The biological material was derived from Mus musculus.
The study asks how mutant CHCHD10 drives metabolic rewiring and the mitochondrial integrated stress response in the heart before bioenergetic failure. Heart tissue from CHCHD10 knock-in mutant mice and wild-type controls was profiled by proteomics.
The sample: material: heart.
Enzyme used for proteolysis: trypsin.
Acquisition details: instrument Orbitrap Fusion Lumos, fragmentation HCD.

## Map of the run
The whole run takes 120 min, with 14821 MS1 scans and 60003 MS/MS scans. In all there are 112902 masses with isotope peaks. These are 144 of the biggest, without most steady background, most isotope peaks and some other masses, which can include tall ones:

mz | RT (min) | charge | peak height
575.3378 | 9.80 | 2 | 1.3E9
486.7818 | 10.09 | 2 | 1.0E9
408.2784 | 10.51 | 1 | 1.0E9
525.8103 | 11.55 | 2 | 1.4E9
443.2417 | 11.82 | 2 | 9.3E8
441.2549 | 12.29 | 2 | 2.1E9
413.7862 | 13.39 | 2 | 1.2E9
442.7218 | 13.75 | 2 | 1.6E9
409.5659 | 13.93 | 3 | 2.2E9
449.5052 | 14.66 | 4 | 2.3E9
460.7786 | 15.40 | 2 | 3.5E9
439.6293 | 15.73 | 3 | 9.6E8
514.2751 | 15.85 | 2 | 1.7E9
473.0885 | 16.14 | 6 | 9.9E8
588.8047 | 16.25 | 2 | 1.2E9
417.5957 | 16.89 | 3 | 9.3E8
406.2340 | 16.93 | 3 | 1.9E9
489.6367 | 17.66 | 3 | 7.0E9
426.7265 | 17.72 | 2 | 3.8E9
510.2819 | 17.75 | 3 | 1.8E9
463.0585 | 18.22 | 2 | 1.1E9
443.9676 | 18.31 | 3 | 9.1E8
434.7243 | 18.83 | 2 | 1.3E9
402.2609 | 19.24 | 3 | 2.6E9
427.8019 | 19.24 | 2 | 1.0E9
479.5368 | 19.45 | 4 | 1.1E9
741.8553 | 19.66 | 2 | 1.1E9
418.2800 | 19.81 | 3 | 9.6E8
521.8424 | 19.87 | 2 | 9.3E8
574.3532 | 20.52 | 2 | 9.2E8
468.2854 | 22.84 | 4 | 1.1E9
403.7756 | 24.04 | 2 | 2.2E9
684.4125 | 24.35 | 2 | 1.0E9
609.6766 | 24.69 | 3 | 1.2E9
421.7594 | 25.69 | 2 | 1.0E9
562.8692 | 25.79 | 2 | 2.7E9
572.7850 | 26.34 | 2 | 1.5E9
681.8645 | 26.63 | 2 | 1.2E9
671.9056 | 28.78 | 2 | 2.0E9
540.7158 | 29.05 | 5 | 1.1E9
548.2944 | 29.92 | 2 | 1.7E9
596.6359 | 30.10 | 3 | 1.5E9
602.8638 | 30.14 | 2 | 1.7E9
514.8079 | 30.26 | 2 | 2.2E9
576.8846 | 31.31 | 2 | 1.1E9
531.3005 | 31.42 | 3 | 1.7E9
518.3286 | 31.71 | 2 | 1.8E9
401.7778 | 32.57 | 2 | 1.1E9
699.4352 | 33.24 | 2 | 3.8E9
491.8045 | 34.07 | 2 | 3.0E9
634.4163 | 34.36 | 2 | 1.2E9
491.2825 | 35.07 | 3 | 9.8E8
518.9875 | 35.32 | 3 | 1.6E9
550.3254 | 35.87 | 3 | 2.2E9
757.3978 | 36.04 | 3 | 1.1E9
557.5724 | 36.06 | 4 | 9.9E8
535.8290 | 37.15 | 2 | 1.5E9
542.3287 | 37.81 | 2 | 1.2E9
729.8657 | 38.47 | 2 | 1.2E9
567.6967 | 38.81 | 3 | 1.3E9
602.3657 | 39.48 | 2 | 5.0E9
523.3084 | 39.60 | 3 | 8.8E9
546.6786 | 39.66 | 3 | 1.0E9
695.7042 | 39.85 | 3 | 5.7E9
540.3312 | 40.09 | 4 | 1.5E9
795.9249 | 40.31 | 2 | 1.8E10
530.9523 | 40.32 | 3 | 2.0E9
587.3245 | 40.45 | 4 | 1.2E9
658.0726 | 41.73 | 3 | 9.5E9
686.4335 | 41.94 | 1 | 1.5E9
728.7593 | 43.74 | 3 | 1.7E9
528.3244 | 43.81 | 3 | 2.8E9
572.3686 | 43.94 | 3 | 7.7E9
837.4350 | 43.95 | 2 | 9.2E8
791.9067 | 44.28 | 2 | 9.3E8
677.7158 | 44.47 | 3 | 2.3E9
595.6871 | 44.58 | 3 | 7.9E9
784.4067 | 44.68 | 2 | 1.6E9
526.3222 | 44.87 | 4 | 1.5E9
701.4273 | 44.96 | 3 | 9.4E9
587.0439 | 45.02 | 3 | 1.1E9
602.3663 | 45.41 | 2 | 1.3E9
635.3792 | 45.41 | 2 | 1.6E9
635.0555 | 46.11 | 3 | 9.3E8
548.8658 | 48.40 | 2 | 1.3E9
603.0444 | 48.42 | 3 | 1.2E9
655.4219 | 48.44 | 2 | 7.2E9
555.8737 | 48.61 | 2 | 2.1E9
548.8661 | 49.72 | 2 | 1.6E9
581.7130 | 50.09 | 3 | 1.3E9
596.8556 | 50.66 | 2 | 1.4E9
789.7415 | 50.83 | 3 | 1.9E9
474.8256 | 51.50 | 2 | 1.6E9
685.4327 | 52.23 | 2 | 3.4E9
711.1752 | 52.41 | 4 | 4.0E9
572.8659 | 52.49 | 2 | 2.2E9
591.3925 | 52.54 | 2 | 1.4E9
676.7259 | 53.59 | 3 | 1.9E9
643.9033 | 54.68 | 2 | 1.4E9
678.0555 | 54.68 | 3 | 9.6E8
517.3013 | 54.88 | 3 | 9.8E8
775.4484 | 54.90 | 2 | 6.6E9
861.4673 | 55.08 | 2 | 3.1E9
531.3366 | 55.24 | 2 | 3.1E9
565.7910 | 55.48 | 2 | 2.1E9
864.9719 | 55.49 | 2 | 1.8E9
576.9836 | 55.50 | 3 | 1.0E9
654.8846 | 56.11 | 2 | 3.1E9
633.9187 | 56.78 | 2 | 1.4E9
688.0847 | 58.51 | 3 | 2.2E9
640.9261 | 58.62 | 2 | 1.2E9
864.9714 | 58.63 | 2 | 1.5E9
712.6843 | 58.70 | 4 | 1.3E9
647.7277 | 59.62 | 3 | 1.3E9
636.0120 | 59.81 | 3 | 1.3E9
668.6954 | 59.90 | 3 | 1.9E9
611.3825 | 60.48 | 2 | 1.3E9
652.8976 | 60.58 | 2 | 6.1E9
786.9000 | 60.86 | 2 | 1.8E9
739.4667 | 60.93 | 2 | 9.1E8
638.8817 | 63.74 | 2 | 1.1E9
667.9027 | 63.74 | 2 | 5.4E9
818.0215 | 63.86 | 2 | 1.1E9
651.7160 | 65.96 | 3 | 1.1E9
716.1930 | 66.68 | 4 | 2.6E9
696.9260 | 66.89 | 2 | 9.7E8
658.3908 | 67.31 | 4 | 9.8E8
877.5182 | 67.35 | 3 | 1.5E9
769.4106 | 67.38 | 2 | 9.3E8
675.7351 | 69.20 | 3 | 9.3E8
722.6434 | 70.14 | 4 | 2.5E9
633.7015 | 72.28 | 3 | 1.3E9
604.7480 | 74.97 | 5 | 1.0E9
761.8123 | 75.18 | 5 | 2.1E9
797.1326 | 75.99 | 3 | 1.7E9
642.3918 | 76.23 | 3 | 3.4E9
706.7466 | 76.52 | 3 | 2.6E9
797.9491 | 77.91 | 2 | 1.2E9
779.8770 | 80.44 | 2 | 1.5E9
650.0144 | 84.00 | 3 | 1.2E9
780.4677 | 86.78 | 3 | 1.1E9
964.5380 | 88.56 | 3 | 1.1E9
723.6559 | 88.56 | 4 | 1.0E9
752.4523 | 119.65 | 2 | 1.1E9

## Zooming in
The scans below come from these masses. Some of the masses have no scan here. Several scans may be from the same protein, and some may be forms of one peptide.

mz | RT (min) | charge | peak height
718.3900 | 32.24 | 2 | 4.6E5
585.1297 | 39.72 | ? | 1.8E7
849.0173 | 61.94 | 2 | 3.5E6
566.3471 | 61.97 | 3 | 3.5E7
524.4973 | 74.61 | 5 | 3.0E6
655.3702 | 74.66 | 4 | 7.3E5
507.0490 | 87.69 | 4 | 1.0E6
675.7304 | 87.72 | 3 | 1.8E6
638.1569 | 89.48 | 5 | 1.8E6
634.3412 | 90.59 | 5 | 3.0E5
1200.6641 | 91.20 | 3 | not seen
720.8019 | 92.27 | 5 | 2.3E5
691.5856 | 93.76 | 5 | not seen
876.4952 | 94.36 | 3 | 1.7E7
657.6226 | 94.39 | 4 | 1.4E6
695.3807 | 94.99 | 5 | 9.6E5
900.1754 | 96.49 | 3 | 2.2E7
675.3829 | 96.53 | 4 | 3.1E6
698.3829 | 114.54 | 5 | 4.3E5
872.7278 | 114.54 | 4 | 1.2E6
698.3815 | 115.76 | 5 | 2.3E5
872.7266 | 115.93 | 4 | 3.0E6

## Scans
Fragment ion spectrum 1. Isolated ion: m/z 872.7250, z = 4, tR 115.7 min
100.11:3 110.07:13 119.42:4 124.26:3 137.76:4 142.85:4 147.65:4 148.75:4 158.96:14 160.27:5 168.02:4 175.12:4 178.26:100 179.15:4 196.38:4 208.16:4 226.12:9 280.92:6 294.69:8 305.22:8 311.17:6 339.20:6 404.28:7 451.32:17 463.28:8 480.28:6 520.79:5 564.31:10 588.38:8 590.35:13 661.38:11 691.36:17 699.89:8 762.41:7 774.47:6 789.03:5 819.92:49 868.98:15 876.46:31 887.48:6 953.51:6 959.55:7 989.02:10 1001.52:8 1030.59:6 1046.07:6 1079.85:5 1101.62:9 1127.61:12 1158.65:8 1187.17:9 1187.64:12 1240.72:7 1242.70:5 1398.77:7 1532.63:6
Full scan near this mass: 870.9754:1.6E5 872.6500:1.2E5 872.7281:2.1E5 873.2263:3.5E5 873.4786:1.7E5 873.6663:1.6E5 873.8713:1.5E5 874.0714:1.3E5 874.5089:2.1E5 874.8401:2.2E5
Annotated peaks: 819.92 = b14++ | 876.46 = b15++ | 451.32 = y1+ | 868.98 = y14++ | 110.07 = imm. H | 590.35 = b3+ | 1127.61 = y7+ | 661.38 = b4+ | 989.02 = b18++ | 564.31 = y7++ | 1101.62 = b9+ | 226.12 = int PGA | 294.69 = y2++ | 305.22 = intact tag | 588.38 = y2+ | 463.28 = y5++ | 699.89 = y10++ | 1158.65 = b10+ | 1398.77 = y10+ | 959.55 = b7+ | 762.41 = b13++ | 404.28 = b1+ | 774.47 = b5+ | 953.51 = b17++ | 1030.59 = b8+ | 339.20 = int LPGA | 520.79 = y6++
Leading candidate: (+304.21)-VADALANAAGHLDDLPGALSALSDLH(+15.99)AHK(+304.21)
Confidence: 0.70
Alternative assignments: another sequence or form - 0.30
From: Alpha globin 1 (Hba-a1, Q91VB8), if the peptide is right

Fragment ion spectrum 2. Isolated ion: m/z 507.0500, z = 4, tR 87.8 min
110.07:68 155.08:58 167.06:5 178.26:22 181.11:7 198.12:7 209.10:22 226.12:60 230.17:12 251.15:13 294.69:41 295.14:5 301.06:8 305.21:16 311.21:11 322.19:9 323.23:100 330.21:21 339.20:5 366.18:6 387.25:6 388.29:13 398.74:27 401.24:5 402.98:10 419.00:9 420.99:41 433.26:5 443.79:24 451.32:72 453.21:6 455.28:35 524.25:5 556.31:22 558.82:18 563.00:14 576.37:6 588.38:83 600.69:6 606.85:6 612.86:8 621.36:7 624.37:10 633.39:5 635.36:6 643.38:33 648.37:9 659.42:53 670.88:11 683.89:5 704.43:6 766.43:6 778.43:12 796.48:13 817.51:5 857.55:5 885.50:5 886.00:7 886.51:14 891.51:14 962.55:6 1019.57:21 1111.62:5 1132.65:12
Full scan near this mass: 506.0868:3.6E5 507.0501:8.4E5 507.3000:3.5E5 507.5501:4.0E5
Annotated peaks: 588.38 = y2+ | 451.32 = y1+ | 110.07 = imm. H | 659.42 = y3+ | 294.69 = y2++ | 455.28 = y5++ | 398.74 = y4++ | 556.31 = y7++ | 330.21 = y3++ | 305.21 = intact tag | 796.48 = y4+ | 648.37 = y9++ | 322.19 = int LHA | 612.86 = y8++ | 366.18 = int DLH | 453.21 = int SDLH | 683.89 = b11++ | 1111.62 = y7+
Leading candidate: (+304.21)-PGALSALSDLHAHK(+304.21)
Confidence: 0.99
From: Alpha globin 1 (Hba-a1, Q91VB8)

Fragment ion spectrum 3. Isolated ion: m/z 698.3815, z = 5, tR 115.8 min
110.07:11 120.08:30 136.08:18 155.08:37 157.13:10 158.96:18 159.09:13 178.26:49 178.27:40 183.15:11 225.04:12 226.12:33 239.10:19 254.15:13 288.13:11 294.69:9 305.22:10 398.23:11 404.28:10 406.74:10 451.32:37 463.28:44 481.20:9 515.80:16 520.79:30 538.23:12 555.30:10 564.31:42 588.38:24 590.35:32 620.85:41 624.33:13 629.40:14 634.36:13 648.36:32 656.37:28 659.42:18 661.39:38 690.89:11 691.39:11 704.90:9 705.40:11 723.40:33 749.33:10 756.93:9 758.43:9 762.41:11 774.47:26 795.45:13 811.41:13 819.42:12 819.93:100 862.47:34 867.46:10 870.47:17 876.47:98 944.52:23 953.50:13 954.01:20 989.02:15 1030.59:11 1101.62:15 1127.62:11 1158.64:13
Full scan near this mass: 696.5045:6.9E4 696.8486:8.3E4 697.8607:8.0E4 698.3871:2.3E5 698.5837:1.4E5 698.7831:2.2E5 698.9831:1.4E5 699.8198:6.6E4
Against scan 2, this peptide measures about 1462.70 Da heavier. The peaks in common include that scan's y1+, y2+, y2++ and y3+.
Annotated peaks: 819.93 = b14++ | 876.47 = b15++ | 463.28 = y5++ | 564.31 = y7++ | 620.85 = y8++ | 661.39 = b4+ | 155.08 = int PG | 451.32 = y1+ | 226.12 = int PGA | 648.36 = b11++ | 590.35 = b3+ | 520.79 = y6++ | 656.37 = y9++ | 774.47 = b5+ | 588.38 = y2+ | 954.01 = b17++ M+1 | 659.42 = y3+ | 989.02 = b18++ | 1101.62 = b9+ | 795.45 = y4-NH3+ | 811.41 = b14-NH3++ | 1158.64 = b10+ | 953.50 = b17++ | 110.07 = imm. H | 1030.59 = b8+ | 1127.62 = y7+ | 398.23 = y4-NH3++ | 705.40 = b12++ M+1 | 762.41 = b13++ | 690.89 = y10-H2O++ | 867.46 = b15-H2O++ | 555.30 = y7-H2O++ | 404.28 = b1+ | 406.74 = y4++ | 305.22 = intact tag | 704.90 = b12++ | 481.20 = int HLDD | 294.69 = y2++
Leading candidate: (+304.21)-VADALANAAGHLDDLPGALSALSDLH(+15.99)AHK(+304.21)
Confidence: 0.90
From: Alpha globin 1 (Hba-a1, Q91VB8)

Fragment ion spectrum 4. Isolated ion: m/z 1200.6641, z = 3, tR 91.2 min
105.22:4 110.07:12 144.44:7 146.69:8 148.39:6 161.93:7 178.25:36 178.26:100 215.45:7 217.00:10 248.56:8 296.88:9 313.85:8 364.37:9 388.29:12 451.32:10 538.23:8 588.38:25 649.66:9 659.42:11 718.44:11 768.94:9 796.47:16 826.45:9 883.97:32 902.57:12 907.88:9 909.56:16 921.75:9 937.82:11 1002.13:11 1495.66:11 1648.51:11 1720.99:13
Compared with scan 2, the neutral mass is about 1574.80 Da heavier. Shared peaks include that scan's y1+, y2+, y3+ and y4+.
Annotated peaks: 883.97 = b15++ | 588.38 = y2+ | 909.56 = y5+ | 796.47 = y4+ | 1720.99 = y14+ | 902.57 = b6+ | 110.07 = imm. H | 659.42 = y3+ | 718.44 = b4+ | 451.32 = y1+ | 826.45 = b14++ | 768.94 = b13++
Leading candidate: (+304.21)-KVADALANAAGHLDDLPGALSALSDLHAHK(+304.21)
Confidence: 0.65
Alternative assignments: K(+304.21)VADALANAAGHLDDLPGALSALSDLHAHK(+304.21) - 0.25
From: Alpha globin 1 (Hba-a1, Q91VB8)

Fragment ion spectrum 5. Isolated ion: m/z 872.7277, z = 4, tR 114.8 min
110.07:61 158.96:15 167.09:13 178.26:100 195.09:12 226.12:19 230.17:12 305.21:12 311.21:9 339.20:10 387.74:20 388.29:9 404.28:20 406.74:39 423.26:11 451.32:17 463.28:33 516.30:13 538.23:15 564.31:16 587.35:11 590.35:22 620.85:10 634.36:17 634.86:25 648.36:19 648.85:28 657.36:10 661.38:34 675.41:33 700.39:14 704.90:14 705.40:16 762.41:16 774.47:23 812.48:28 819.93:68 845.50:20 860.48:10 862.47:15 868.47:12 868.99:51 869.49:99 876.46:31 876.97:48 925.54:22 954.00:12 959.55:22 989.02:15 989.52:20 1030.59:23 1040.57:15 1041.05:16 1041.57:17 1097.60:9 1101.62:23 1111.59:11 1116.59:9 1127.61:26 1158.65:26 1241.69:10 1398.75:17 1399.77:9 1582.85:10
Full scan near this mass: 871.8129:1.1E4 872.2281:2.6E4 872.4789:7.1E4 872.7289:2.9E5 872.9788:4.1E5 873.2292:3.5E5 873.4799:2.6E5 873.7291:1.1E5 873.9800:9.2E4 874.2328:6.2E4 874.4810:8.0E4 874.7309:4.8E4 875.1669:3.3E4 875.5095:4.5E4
Same neutral mass as scan 3, in a different charge state. A modification may sit on another residue here, which would move the fragments between the two sites. Shared peaks include that scan's b15++, b18++, y1+, y4++, y5++, y7+, y7++ and y8++.
Annotated peaks: 869.49 = y14++ M+1 | 819.93 = b14++ | 110.07 = imm. H | 868.99 = y14++ | 876.97 = b15++ M+1 | 406.74 = y4++ | 661.38 = b4+ | 463.28 = y5++ | 675.41 = y3+ | 876.46 = b15++ | 812.48 = y4+ | 648.85 = b11++ M+1 | 1158.65 = b10+ | 1127.61 = y7+ | 1101.62 = b9+ | 1030.59 = b8+ | 774.47 = b5+ | 959.55 = b7+ | 590.35 = b3+ | 925.54 = y5+ | 989.52 = b18++ M+1 | 404.28 = b1+ | 845.50 = b6+ | 648.36 = b11++ | 226.12 = int PGA | 451.32 = y1+ | 1398.75 = y10+ | 1041.57 = y6+ M+1 | 762.41 = b13++ | 564.31 = y7++ | 705.40 = b12++ M+1 | 989.02 = b18++ | 1040.57 = y6+ | 704.90 = b12++ | 167.09 = int GH-CO | 305.21 = intact tag | 195.09 = int GH | 868.47 = precursor-NH3++++ | 587.35 = y2-NH3+ | 860.48 = y14-NH3++ | 339.20 = int LPGA | 620.85 = y8++
Leading candidate: (+304.21)-VADALANAAGHLDDLPGALSALSDLHAH(+15.99)K(+304.21)
Confidence: 0.75
Alternative assignments: another sequence or form - 0.25
From: Alpha globin 1 (Hba-a1, Q91VB8), if the peptide is right

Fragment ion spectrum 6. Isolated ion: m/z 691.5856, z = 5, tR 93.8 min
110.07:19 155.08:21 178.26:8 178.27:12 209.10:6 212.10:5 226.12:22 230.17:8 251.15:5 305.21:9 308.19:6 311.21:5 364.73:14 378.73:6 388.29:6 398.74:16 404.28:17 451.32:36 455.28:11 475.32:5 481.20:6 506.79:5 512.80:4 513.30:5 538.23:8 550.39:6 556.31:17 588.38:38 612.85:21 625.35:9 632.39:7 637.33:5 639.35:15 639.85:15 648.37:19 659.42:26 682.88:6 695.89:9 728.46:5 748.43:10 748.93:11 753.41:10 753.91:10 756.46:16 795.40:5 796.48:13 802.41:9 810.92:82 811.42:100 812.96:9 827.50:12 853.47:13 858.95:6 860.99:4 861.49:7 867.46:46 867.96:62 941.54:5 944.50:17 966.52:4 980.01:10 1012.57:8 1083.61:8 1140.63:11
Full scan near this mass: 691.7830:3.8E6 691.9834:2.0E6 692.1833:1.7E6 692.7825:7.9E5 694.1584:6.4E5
Relative to scan 3, this peptide measures about 33.98 Da lighter. Recurring here: that scan's b1+, y1+, y2+ and y3+.
Annotated peaks: 811.42 = b14++ M+1 | 810.92 = b14++ | 867.96 = b15++ M+1 | 867.46 = b15++ | 588.38 = y2+ | 451.32 = y1+ | 659.42 = y3+ | 226.12 = int PGA | 155.08 = int PG | 612.85 = y8++ | 110.07 = imm. H | 648.37 = y9++ | 944.50 = b17++ | 404.28 = b1+ | 556.31 = y7++ | 756.46 = b5+ | 398.74 = y4++ | 639.85 = b11++ M+1 | 639.35 = b11++ | 796.48 = y4+ | 827.50 = b6+ | 1140.63 = b10+ | 455.28 = y5++ | 748.93 = y11++ M+1 | 980.01 = b18++ | 748.43 = y11++ | 753.91 = b13++ M+1 | 753.41 = b13++ | 802.41 = b14-NH3++ | 305.21 = intact tag | 695.89 = b12++ | 1012.57 = b8+ | 1083.61 = b9+ | 861.49 = y14++ M+1 | 481.20 = int HLDD | 858.95 = b15-NH3++ | 682.88 = y10-H2O++ | 209.10 = int HA | 728.46 = a5+ | 941.54 = b7+ | 475.32 = b2+ | 513.30 = y6++ M+1 | 251.15 = int HL | 860.99 = y14++ | 512.80 = y6++
Leading candidate: (+304.21)-VAD(-18.01)ALANAAGHLDDLPGALSALSDLHAHK(+304.21)
Confidence: 0.85
Alternative assignments: another sequence or form - 0.15
From: Alpha globin 1 (Hba-a1, Q91VB8)

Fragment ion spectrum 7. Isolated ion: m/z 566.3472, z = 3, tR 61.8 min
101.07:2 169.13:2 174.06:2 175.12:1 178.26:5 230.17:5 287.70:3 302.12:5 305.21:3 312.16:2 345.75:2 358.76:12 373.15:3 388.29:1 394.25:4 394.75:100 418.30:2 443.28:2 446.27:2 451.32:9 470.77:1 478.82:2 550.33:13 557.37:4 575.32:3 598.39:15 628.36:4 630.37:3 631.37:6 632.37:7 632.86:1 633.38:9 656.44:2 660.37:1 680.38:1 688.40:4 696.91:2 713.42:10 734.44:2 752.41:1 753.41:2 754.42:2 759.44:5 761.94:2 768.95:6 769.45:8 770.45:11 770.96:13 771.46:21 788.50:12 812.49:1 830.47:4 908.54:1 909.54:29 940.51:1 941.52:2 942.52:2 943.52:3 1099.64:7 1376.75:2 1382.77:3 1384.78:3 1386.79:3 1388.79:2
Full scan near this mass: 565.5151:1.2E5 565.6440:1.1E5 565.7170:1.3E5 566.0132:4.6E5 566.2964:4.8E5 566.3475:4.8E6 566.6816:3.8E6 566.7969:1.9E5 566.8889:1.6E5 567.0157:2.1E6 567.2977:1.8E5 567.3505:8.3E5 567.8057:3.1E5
Annotated peaks: 394.75 = b4++ | 909.54 = y5+ | 598.39 = y2+ | 550.33 = b7++ | 788.50 = b4+ | 713.42 = y3+ | 451.32 = y1+ | 1099.64 = b7+ | 631.37 = y8-H2O++ | 557.37 = b2-NH3+ | 287.70 = b2++ | 305.21 = intact tag | 312.16 = int VDP | 418.30 = b1+ | 443.28 = b5++ | 656.44 = b3-NH3+ | 812.49 = y4+
Leading candidate: (+304.21)-LRVDPVN(+0.98)FK(+304.21)
Confidence: 0.99
From: Alpha globin 1 (Hba-a1, Q91VB8) (or a close relative)

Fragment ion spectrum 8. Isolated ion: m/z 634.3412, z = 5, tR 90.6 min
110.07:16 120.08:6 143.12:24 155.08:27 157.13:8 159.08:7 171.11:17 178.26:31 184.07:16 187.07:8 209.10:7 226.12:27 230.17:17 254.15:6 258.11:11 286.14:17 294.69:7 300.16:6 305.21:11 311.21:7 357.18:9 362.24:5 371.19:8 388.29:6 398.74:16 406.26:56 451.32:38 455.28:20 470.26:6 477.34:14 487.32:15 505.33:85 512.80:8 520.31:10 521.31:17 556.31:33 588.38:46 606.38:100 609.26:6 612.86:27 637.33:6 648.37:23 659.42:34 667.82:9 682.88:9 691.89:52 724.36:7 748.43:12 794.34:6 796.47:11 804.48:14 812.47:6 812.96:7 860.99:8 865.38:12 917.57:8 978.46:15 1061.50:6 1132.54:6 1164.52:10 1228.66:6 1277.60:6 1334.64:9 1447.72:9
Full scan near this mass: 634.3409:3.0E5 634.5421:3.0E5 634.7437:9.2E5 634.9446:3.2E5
Against scan 6, this peptide measures about 286.22 Da lighter. Recurring here: scan 6's y4++, y5++, y6++, y7++, y8++, y9++, y11++ and y14++. Shifted by that mass, divided by the ion's charge: that scan's b14++ to 667.82, b15++ to 724.36.
Annotated peaks: 691.89 = y10++ | 588.38 = y2+ | 451.32 = y1+ | 659.42 = y3+ | 556.31 = y7++ | 155.08 = int PG | 612.86 = y8++ | 226.12 = int PGA | 143.12 = a2+ | 648.37 = y9++ | 455.28 = y5++ | 171.11 = b2+ | 286.14 = b3+ | 110.07 = imm. H | 398.74 = y4++ | 748.43 = y11++ | 258.11 = int ADA | 305.21 = intact tag | 796.47 = y4+ | 1447.72 = b15+ | 357.18 = b4+ | 667.82 = b14++ | 1334.64 = b14+ | 682.88 = y10-H2O++ | 512.80 = y6++ | 187.07 = int AD | 371.19 = int ADAL | 860.99 = y14++ | 159.08 = int SA | 209.10 = int HA | 724.36 = b15++ | 294.69 = y2++ | 300.16 = int DAL | 637.33 = b7-H2O+ | 470.26 = b5+
Leading candidate: VADALANAAGHLDDLPGALSALSDLHAHK(+304.21)
Confidence: 0.99
From: Alpha globin 1 (Hba-a1, Q91VB8)

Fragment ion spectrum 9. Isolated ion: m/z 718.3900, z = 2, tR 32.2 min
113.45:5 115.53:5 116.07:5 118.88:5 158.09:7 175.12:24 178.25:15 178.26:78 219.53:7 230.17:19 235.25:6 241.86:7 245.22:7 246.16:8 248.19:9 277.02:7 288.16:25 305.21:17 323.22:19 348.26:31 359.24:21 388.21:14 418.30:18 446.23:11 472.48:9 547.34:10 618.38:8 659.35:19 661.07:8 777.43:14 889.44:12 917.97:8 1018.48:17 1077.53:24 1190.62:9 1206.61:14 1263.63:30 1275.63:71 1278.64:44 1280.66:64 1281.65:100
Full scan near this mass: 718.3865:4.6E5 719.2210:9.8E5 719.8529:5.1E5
Annotated peaks: 175.12 = y1+ | 418.30 = b1+ | 1018.48 = y9+ | 305.21 = intact tag | 889.44 = y8+ | 547.34 = b2+ | 1190.62 = b8+ | 246.16 = y2+ | 158.09 = y1-NH3+
Leading candidate: (+304.21)-LEAELQSDAR
Confidence: 0.90
From: N-myc-interactor (Nmi, O35309)

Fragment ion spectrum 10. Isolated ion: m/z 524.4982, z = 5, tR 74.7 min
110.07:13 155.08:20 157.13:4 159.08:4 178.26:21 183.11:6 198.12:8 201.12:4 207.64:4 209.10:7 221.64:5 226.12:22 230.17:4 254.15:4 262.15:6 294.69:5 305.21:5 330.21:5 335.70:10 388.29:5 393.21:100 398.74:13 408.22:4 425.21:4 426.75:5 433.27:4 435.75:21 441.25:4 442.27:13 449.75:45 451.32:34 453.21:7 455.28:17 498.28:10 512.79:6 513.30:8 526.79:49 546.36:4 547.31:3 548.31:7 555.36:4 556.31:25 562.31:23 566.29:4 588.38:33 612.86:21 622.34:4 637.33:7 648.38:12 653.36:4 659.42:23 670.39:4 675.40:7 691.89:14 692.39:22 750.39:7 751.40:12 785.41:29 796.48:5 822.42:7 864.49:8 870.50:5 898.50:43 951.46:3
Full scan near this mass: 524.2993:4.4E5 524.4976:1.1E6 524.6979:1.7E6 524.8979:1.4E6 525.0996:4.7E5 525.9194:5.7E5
Relative to scan 8, the neutral mass is about 549.21 Da lighter. Shared peaks include scan 8's y4+, y4++, y5++, y6++, y7++, y8++, y9++ and y10++. Shifted by that mass, divided by the ion's charge: scan 8's b14+ to 785.41 (b4+ here), b14++ to 393.21 (b4++ here), b15+ to 898.50 (b5+ here), b15++ to 449.75 (b5++ here).
Annotated peaks: 393.21 = b4++ | 526.79 = b7++ | 449.75 = b5++ | 898.50 = b5+ | 451.32 = y1+ | 588.38 = y2+ | 785.41 = b4+ | 556.31 = y7++ | 562.31 = b8++ | 659.42 = y3+ | 692.39 = y10++ M+1 | 226.12 = int PGA | 612.86 = y8++ | 155.08 = int PG | 455.28 = y5++ | 691.89 = y10++ | 398.74 = y4++ | 110.07 = imm. H | 442.27 = b1+ | 648.38 = y9++ | 335.70 = b3++ | 498.28 = b6++ | 513.30 = y6++ M+1 | 209.10 = int HA | 453.21 = int SDLH | 512.79 = y6++ | 183.11 = int LS-H2O | 305.21 = intact tag | 330.21 = y3++ | 294.69 = y2++ | 221.64 = b1++ | 870.50 = a5+ | 796.48 = y4+ | 555.36 = b2+ | 653.36 = b10-H2O++ | 201.12 = int LS | 159.08 = int SA | 670.39 = b3+ | 547.31 = y7-H2O++
Leading candidate: (+304.21)-HLDDLPGALSALSDLHAHK(+304.21)
Confidence: 0.99
From: Alpha globin 1 (Hba-a1, Q91VB8)

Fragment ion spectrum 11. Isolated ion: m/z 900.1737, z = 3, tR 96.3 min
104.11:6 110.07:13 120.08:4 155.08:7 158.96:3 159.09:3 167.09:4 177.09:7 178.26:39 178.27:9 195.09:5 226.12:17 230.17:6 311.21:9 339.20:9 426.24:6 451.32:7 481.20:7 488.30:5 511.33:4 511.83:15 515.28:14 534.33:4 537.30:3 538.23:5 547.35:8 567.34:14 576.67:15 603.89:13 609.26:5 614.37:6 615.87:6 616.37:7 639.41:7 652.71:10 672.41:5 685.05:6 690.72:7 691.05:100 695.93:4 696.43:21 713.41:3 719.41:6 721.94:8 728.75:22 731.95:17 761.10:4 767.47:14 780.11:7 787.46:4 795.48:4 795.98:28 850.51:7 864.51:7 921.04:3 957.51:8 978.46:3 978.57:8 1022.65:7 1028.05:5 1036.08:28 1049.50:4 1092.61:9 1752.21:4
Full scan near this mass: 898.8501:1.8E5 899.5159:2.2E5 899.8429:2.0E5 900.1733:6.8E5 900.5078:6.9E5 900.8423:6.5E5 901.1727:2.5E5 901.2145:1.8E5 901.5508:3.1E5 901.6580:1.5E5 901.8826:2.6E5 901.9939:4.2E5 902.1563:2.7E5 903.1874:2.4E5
Annotated peaks: 795.98 = b11++ | 1036.08 = b15++ | 696.43 = b8++ | 226.12 = int PGA | 731.95 = b9++ | 511.83 = b4++ | 515.28 = y6+ | 767.47 = b10++ | 110.07 = imm. H | 603.89 = b6++ | 339.20 = int LPGA | 1092.61 = b16++ | 547.35 = b5++ | 978.57 = b14++ | 481.20 = int HLDD | 177.09 = y2+ | 639.41 = b7++ | 864.51 = b12++ | 1022.65 = b4+ | 426.24 = int PGALS | 787.46 = b11-NH3++ | 921.04 = b13++
Leading candidate: (+304.21)-K(+304.21)VADALANAAGHLDDLPGALSA
Confidence: 0.99
From: Alpha globin 1 (Hba-a1, Q91VB8)

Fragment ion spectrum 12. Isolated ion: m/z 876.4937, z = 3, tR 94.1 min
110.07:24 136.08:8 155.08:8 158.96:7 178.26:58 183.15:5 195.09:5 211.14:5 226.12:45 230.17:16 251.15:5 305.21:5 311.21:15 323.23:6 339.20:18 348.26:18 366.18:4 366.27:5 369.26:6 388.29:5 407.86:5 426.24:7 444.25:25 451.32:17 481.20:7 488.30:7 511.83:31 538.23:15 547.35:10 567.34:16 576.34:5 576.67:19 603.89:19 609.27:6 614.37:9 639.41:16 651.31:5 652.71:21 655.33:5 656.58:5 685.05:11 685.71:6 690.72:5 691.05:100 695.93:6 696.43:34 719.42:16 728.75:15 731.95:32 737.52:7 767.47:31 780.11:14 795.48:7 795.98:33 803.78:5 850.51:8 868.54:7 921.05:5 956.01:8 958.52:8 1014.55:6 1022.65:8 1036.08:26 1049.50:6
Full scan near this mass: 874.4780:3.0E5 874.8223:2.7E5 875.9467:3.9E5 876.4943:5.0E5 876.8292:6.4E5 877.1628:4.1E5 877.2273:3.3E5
Compared with scan 11, this peptide measures about 71.04 Da lighter. The peaks in common include that scan's b6++, b7++, b8++, b9++, b10++, b11++, b13++ and b15++. Moved by the same mass: that scan's y6+ to 444.25 (y5+ here).
Annotated peaks: 226.12 = int PGA | 696.43 = b8++ | 795.98 = b11++ | 731.95 = b9++ | 767.47 = b10++ | 511.83 = b4++ | 1036.08 = b15++ | 444.25 = y5+ | 110.07 = imm. H | 603.89 = b6++ | 339.20 = int LPGA | 639.41 = b7++ | 547.35 = b5++ | 1022.65 = b4+ | 481.20 = int HLDD | 737.52 = b1+ | 426.24 = y5-H2O+ | 369.26 = b1++ | 921.05 = b13++ | 305.21 = intact tag | 366.18 = int HLD
Leading candidate: (+304.21)-K(+304.21)VADALANAAGHLDDLPGALS
Confidence: 0.99
From: Alpha globin 1 (Hba-a1, Q91VB8)

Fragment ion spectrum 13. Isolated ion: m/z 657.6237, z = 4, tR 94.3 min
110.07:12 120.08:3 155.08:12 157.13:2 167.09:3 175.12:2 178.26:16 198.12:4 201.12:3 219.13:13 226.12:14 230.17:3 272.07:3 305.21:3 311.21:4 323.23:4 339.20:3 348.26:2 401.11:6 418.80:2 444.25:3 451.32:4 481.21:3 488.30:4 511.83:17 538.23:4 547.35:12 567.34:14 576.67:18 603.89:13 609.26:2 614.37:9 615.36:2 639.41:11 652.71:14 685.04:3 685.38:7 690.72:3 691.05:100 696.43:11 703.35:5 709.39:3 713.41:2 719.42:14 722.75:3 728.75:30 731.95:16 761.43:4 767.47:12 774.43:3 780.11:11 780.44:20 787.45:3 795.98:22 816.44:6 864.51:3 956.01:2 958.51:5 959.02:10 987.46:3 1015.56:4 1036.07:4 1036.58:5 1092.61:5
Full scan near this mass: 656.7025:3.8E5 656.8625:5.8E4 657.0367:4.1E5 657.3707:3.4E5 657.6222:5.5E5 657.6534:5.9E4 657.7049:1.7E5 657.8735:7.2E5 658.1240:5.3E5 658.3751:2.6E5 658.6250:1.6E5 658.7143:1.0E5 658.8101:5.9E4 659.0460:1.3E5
Same neutral mass as scan 12, at another charge and at about the same time. Shared peaks include scan 12's b6++, b7++, b8++, b9++, b10++, b11++, b15++ and y5+.
Annotated peaks: 691.05 = b15+++ | 728.75 = b16+++ | 795.98 = b11++ | 780.44 = b18+++ M+1 | 576.67 = b12+++ | 511.83 = b4++ | 731.95 = b9++ | 652.71 = b14+++ | 226.12 = int PGA | 603.89 = b6++ | 219.13 = y2+ | 110.07 = imm. H | 767.47 = b10++ | 547.35 = b5++ | 155.08 = int PG | 639.41 = b7++ | 780.11 = b18+++ | 696.43 = b8++ | 614.37 = b13+++ | 1036.58 = b15++ M+1 | 1036.07 = b15++ | 444.25 = y5+ | 201.12 = y2-H2O+ | 481.21 = int HLDD | 864.51 = b12++ | 339.20 = int LPGA | 305.21 = intact tag | 418.80 = b2++
Leading candidate: (+304.21)-K(+304.21)VADALANAAGHLDDLPGALS
Confidence: 0.99
From: Alpha globin 1 (Hba-a1, Q91VB8)

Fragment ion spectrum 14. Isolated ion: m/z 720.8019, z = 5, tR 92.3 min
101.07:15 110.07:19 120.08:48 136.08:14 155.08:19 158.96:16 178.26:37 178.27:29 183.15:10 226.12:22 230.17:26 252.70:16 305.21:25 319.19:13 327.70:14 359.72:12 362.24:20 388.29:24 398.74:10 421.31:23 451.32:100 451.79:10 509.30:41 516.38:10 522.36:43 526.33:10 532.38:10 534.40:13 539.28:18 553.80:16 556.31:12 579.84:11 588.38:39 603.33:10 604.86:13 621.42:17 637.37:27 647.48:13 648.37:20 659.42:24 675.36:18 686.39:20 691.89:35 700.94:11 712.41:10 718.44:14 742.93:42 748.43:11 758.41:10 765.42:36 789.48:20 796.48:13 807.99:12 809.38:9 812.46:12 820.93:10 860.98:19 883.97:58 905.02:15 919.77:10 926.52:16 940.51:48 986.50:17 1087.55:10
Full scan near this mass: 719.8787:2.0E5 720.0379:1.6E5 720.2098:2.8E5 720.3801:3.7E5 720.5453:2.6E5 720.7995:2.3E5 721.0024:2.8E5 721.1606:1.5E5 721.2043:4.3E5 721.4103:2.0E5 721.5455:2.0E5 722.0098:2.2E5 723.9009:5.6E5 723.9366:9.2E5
Against scan 8, the neutral mass is about 432.30 Da heavier. The peaks in common include scan 8's y3+, y4+, y4++, y7++, y9++, y10++, y11++ and y14++. Moved by the same mass, divided by the ion's charge: that scan's b3+ to 718.44 (b4+ here), b4+ to 789.48 (b5+ here), b14++ to 883.97 (b15++ here), b15++ to 940.51 (b16++ here).
Annotated peaks: 451.32 = y1+ | 883.97 = b15++ | 940.51 = b16++ | 588.38 = y2+ | 691.89 = y10++ | 305.21 = intact tag | 659.42 = y3+ | 226.12 = int PGA | 648.37 = y9++ | 789.48 = b5+ | 110.07 = imm. H | 860.98 = y14++ | 718.44 = b4+ | 796.48 = y4+ | 812.46 = y13++ | 359.72 = b4++ | 556.31 = y7++ | 579.84 = b9++ | 748.43 = y11++ | 532.38 = b2+ | 398.74 = y4++ | 451.79 = b6++
Leading candidate: (+304.21)-KVADALANAAGHLDDLPGALSALSDLHAHK(+304.21)
Confidence: 0.55
Alternative assignments: K(+304.21)VADALANAAGHLDDLPGALSALSDLHAHK(+304.21) - 0.45
From: Alpha globin 1 (Hba-a1, Q91VB8)

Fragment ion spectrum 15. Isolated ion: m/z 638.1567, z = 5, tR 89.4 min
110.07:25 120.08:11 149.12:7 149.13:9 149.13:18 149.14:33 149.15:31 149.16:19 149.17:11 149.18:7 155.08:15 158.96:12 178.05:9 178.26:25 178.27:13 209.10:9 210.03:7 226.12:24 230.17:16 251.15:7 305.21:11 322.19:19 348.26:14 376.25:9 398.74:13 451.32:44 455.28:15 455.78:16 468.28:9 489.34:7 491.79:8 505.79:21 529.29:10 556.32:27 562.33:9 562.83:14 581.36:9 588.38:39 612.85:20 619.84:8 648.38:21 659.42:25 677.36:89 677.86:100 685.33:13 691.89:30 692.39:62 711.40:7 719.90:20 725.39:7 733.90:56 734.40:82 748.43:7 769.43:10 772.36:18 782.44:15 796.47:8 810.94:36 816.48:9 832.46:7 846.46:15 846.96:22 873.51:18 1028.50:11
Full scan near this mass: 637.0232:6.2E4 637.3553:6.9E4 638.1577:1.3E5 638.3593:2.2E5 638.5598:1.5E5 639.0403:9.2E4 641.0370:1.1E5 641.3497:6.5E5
Against scan 8, this peptide measures about 19.08 Da heavier. The peaks in common include scan 8's y4+, y4++, y5++, y7++, y8++, y9++, y10++ and y11++. Shifted by that mass, divided by the ion's charge: that scan's b4+ to 376.25 (b1+ here), b5+ to 489.34 (b2+ here), b14++ to 677.36 (b11++ here), b15++ to 733.90 (b12++ here).
Annotated peaks: 677.86 = b11++ M+1 | 677.36 = b11++ | 734.40 = b12++ M+1 | 733.90 = b12++ | 451.32 = y1+ | 588.38 = y2+ | 810.94 = b14++ | 691.89 = y10++ | 556.32 = y7++ | 659.42 = y3+ | 110.07 = imm. H | 226.12 = int PGA | 846.96 = b15++ M+1 | 505.79 = b8++ | 648.38 = y9++ | 612.85 = y8++ | 322.19 = int LHA | 873.51 = b7+ | 455.78 = y5++ M+1 | 155.08 = int PG | 455.28 = y5++ | 846.46 = b15++ | 348.26 = a1+ | 398.74 = y4++ | 305.21 = intact tag | 816.48 = b6+ | 209.10 = int HA | 376.25 = b1+ | 562.33 = b9++ | 619.84 = b10++ | 796.47 = y4+ | 725.39 = b12-NH3++ | 489.34 = b2+ | 748.43 = y11++ | 251.15 = int HL
Leading candidate: (+304.21)-ALANAAGHLDDLPGALSALSDLHAHK(+304.21)
Confidence: 0.99
From: Alpha globin 1 (Hba-a1, Q91VB8)

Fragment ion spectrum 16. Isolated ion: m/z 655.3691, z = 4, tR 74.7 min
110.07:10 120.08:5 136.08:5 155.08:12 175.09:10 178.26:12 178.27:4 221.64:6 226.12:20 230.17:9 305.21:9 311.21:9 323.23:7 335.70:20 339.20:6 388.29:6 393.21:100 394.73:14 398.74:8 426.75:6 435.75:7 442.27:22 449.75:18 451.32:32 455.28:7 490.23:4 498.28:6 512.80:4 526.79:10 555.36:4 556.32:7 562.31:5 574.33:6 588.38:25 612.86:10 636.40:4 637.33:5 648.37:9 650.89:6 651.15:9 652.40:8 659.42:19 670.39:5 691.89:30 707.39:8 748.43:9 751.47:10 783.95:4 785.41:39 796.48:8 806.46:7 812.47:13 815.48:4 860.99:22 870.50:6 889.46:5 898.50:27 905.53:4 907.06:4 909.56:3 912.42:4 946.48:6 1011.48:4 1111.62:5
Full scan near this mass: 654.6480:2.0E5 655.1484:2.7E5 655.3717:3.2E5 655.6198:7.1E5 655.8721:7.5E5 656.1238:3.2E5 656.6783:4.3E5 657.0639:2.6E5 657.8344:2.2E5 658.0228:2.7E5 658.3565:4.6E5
Same neutral mass as scan 10, in a different charge state and at about the same time. Recurring here: scan 10's y4+, y4++, y5++, y6++, y7++, y8++, y9++ and y10++.
Annotated peaks: 393.21 = b4++ | 785.41 = b4+ | 451.32 = y1+ | 691.89 = y10++ | 898.50 = b5+ | 588.38 = y2+ | 442.27 = b1+ | 860.99 = y14++ | 335.70 = b3++ | 226.12 = int PGA | 659.42 = y3+ | 449.75 = b5++ | 155.08 = int PG | 110.07 = imm. H | 526.79 = b7++ | 612.86 = y8++ | 748.43 = y11++ | 648.37 = y9++ | 305.21 = intact tag | 796.48 = y4+ | 398.74 = y4++ | 455.28 = y5++ | 556.32 = y7++ | 339.20 = int LPGA | 221.64 = b1++ | 870.50 = a5+ | 498.28 = b6++ | 574.33 = y14+++ | 562.31 = b8++ | 670.39 = b3+ | 1111.62 = y7+ | 783.95 = y12++ | 555.36 = b2+ | 512.80 = y6++ | 909.56 = y5+
Leading candidate: (+304.21)-HLDDLPGALSALSDLHAHK(+304.21)
Confidence: 0.99
From: Alpha globin 1 (Hba-a1, Q91VB8)

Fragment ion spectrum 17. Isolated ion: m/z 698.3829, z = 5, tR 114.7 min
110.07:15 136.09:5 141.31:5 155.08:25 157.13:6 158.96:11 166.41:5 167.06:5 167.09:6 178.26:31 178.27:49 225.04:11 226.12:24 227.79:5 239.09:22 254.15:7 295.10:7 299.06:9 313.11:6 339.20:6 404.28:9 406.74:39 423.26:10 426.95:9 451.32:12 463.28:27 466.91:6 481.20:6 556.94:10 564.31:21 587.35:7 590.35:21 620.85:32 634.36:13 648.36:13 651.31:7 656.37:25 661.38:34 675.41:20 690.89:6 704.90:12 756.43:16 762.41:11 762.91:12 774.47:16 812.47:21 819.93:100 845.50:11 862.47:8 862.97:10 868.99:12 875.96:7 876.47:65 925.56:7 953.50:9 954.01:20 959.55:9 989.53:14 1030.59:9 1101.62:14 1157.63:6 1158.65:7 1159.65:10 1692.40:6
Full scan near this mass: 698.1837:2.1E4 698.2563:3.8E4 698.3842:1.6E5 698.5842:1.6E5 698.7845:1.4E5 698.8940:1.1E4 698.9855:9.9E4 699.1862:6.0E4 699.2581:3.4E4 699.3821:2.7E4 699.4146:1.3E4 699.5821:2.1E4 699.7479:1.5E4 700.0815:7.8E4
The same precursor as scan 3. A modification may sit on another residue here, which would move the fragments between the two sites. Shared peaks include that scan's b15++, b17++, y1+, y4++, y5++, y7++, y8++ and y9++.
Annotated peaks: 819.93 = b14++ | 876.47 = b15++ | 406.74 = y4++ | 661.38 = b4+ | 620.85 = y8++ | 463.28 = y5++ | 155.08 = int PG | 656.37 = y9++ | 226.12 = int PGA | 564.31 = y7++ | 812.47 = y4+ | 590.35 = b3+ | 954.01 = b17++ M+1 | 675.41 = y3+ | 774.47 = b5+ | 756.43 = y11++ | 110.07 = imm. H | 1101.62 = b9+ | 648.36 = b11++ | 451.32 = y1+ | 762.91 = b13++ M+1 | 704.90 = b12++ | 868.99 = y14++ | 762.41 = b13++ | 845.50 = b6+ | 1159.65 = b10+ M+1 | 959.55 = b7+ | 1030.59 = b8+ | 404.28 = b1+ | 953.50 = b17++ | 1158.65 = b10+ | 587.35 = y2-NH3+ | 925.56 = y5+ | 481.20 = int HLDD | 690.89 = y10-H2O++ | 339.20 = int LPGA
Leading candidate: (+304.21)-VADALANAAGHLDDLPGALSALSDLHAH(+15.99)K(+304.21)
Confidence: 0.75
Alternative assignments: another sequence or form - 0.25
From: Alpha globin 1 (Hba-a1, Q91VB8), if the peptide is right

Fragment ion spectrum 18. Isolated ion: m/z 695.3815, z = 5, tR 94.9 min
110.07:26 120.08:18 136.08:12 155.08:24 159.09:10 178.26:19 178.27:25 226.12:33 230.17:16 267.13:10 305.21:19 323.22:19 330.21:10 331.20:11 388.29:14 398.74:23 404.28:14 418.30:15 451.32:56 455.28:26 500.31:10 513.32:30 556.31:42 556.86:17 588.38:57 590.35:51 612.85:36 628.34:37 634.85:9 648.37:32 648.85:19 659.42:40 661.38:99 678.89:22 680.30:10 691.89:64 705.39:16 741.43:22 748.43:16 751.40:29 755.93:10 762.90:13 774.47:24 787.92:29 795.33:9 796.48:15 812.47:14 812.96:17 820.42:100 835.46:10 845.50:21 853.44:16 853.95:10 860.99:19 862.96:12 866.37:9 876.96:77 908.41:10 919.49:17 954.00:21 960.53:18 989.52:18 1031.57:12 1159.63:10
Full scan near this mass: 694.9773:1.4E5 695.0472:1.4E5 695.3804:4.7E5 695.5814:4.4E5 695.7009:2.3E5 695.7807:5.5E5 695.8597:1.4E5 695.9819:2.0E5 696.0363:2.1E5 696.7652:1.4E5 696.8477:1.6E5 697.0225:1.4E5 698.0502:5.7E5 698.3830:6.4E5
Compared with scan 8, the neutral mass is about 305.20 Da heavier. Recurring here: that scan's y4++, y5++, y7++, y8++, y9++, y10++, y11++ and y14++. Moved by the same mass, divided by the ion's charge: that scan's b14++ to 820.42, b15++ to 876.96.
Annotated peaks: 820.42 = b14++ | 661.38 = b4+ | 876.96 = b15++ | 691.89 = y10++ | 588.38 = y2+ | 451.32 = y1+ | 590.35 = b3+ | 556.31 = y7++ | 659.42 = y3+ | 612.85 = y8++ | 226.12 = int PGA | 648.37 = y9++ | 110.07 = imm. H | 455.28 = y5++ | 155.08 = int PG | 774.47 = b5+ | 398.74 = y4++ | 954.00 = b17++ | 845.50 = b6+ | 648.85 = b11++ | 305.21 = intact tag | 860.99 = y14++ | 960.53 = b7+ | 989.52 = b18++ | 812.96 = y13++ M+1 | 748.43 = y11++ | 705.39 = b12++ | 796.48 = y4+ | 404.28 = b1+ | 812.47 = y13++ | 762.90 = b13++ | 1031.57 = b8+ | 330.21 = y3++ | 1159.63 = b10+
Leading candidate: (+304.21)-VADALAN(+0.98)AAGHLDDLPGALSALSDLHAHK(+304.21)
Confidence: 0.99
From: Alpha globin 1 (Hba-a1, Q91VB8)

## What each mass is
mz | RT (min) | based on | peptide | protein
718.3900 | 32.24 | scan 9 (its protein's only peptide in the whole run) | (+304.21)-LEAELQSDAR | Nmi (rests on one peptide)
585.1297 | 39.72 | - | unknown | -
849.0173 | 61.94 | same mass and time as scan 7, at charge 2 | (+304.21)-LRVDPVN(+0.98)FK(+304.21) | Hba-a1 (or a close relative)
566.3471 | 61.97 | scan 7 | (+304.21)-LRVDPVN(+0.98)FK(+304.21) | Hba-a1 (or a close relative)
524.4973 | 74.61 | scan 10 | (+304.21)-HLDDLPGALSALSDLHAHK(+304.21) | Hba-a1
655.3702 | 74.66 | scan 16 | (+304.21)-HLDDLPGALSALSDLHAHK(+304.21) | Hba-a1
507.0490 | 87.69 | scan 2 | (+304.21)-PGALSALSDLHAHK(+304.21) | Hba-a1
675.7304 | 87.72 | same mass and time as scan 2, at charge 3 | (+304.21)-PGALSALSDLHAHK(+304.21) | Hba-a1
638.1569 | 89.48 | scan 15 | (+304.21)-ALANAAGHLDDLPGALSALSDLHAHK(+304.21) | Hba-a1
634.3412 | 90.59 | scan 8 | VADALANAAGHLDDLPGALSALSDLHAHK(+304.21) | Hba-a1
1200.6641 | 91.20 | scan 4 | (+304.21)-KVADALANAAGHLDDLPGALSALSDLHAHK(+304.21) (site uncertain) | Hba-a1
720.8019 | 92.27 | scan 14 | (+304.21)-KVADALANAAGHLDDLPGALSALSDLHAHK(+304.21) (site uncertain) | Hba-a1
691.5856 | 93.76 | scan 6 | (+304.21)-VAD(-18.01)ALANAAGHLDDLPGALSALSDLHAHK(+304.21) | Hba-a1
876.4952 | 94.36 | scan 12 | (+304.21)-K(+304.21)VADALANAAGHLDDLPGALS | Hba-a1
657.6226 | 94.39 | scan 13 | (+304.21)-K(+304.21)VADALANAAGHLDDLPGALS | Hba-a1
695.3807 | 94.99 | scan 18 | (+304.21)-VADALAN(+0.98)AAGHLDDLPGALSALSDLHAHK(+304.21) | Hba-a1
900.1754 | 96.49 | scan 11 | (+304.21)-K(+304.21)VADALANAAGHLDDLPGALSA | Hba-a1
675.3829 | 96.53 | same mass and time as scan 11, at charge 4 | (+304.21)-K(+304.21)VADALANAAGHLDDLPGALSA | Hba-a1
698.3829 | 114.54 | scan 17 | (+304.21)-VADALANAAGHLDDLPGALSALSDLHAH(+15.99)K(+304.21) (uncertain) | Hba-a1, if the peptide is right
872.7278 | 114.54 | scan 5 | (+304.21)-VADALANAAGHLDDLPGALSALSDLHAH(+15.99)K(+304.21) (uncertain) | Hba-a1, if the peptide is right
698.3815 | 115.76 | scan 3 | (+304.21)-VADALANAAGHLDDLPGALSALSDLH(+15.99)AHK(+304.21) | Hba-a1
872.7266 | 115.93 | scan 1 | (+304.21)-VADALANAAGHLDDLPGALSALSDLH(+15.99)AHK(+304.21) (uncertain) | Hba-a1, if the peptide is right

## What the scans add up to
- Scans 2, 3, 4, 6, 7, 8, 10, 11, 12, 13, 14, 15, 16 and 18: 8 peptides of Alpha globin 1 (Hba-a1, Q91VB8). These scans cover residues 62-100 of its 142 residues. 1 of the peptides could also come from a close relative. Scans 1, 5 and 17 may belong here too.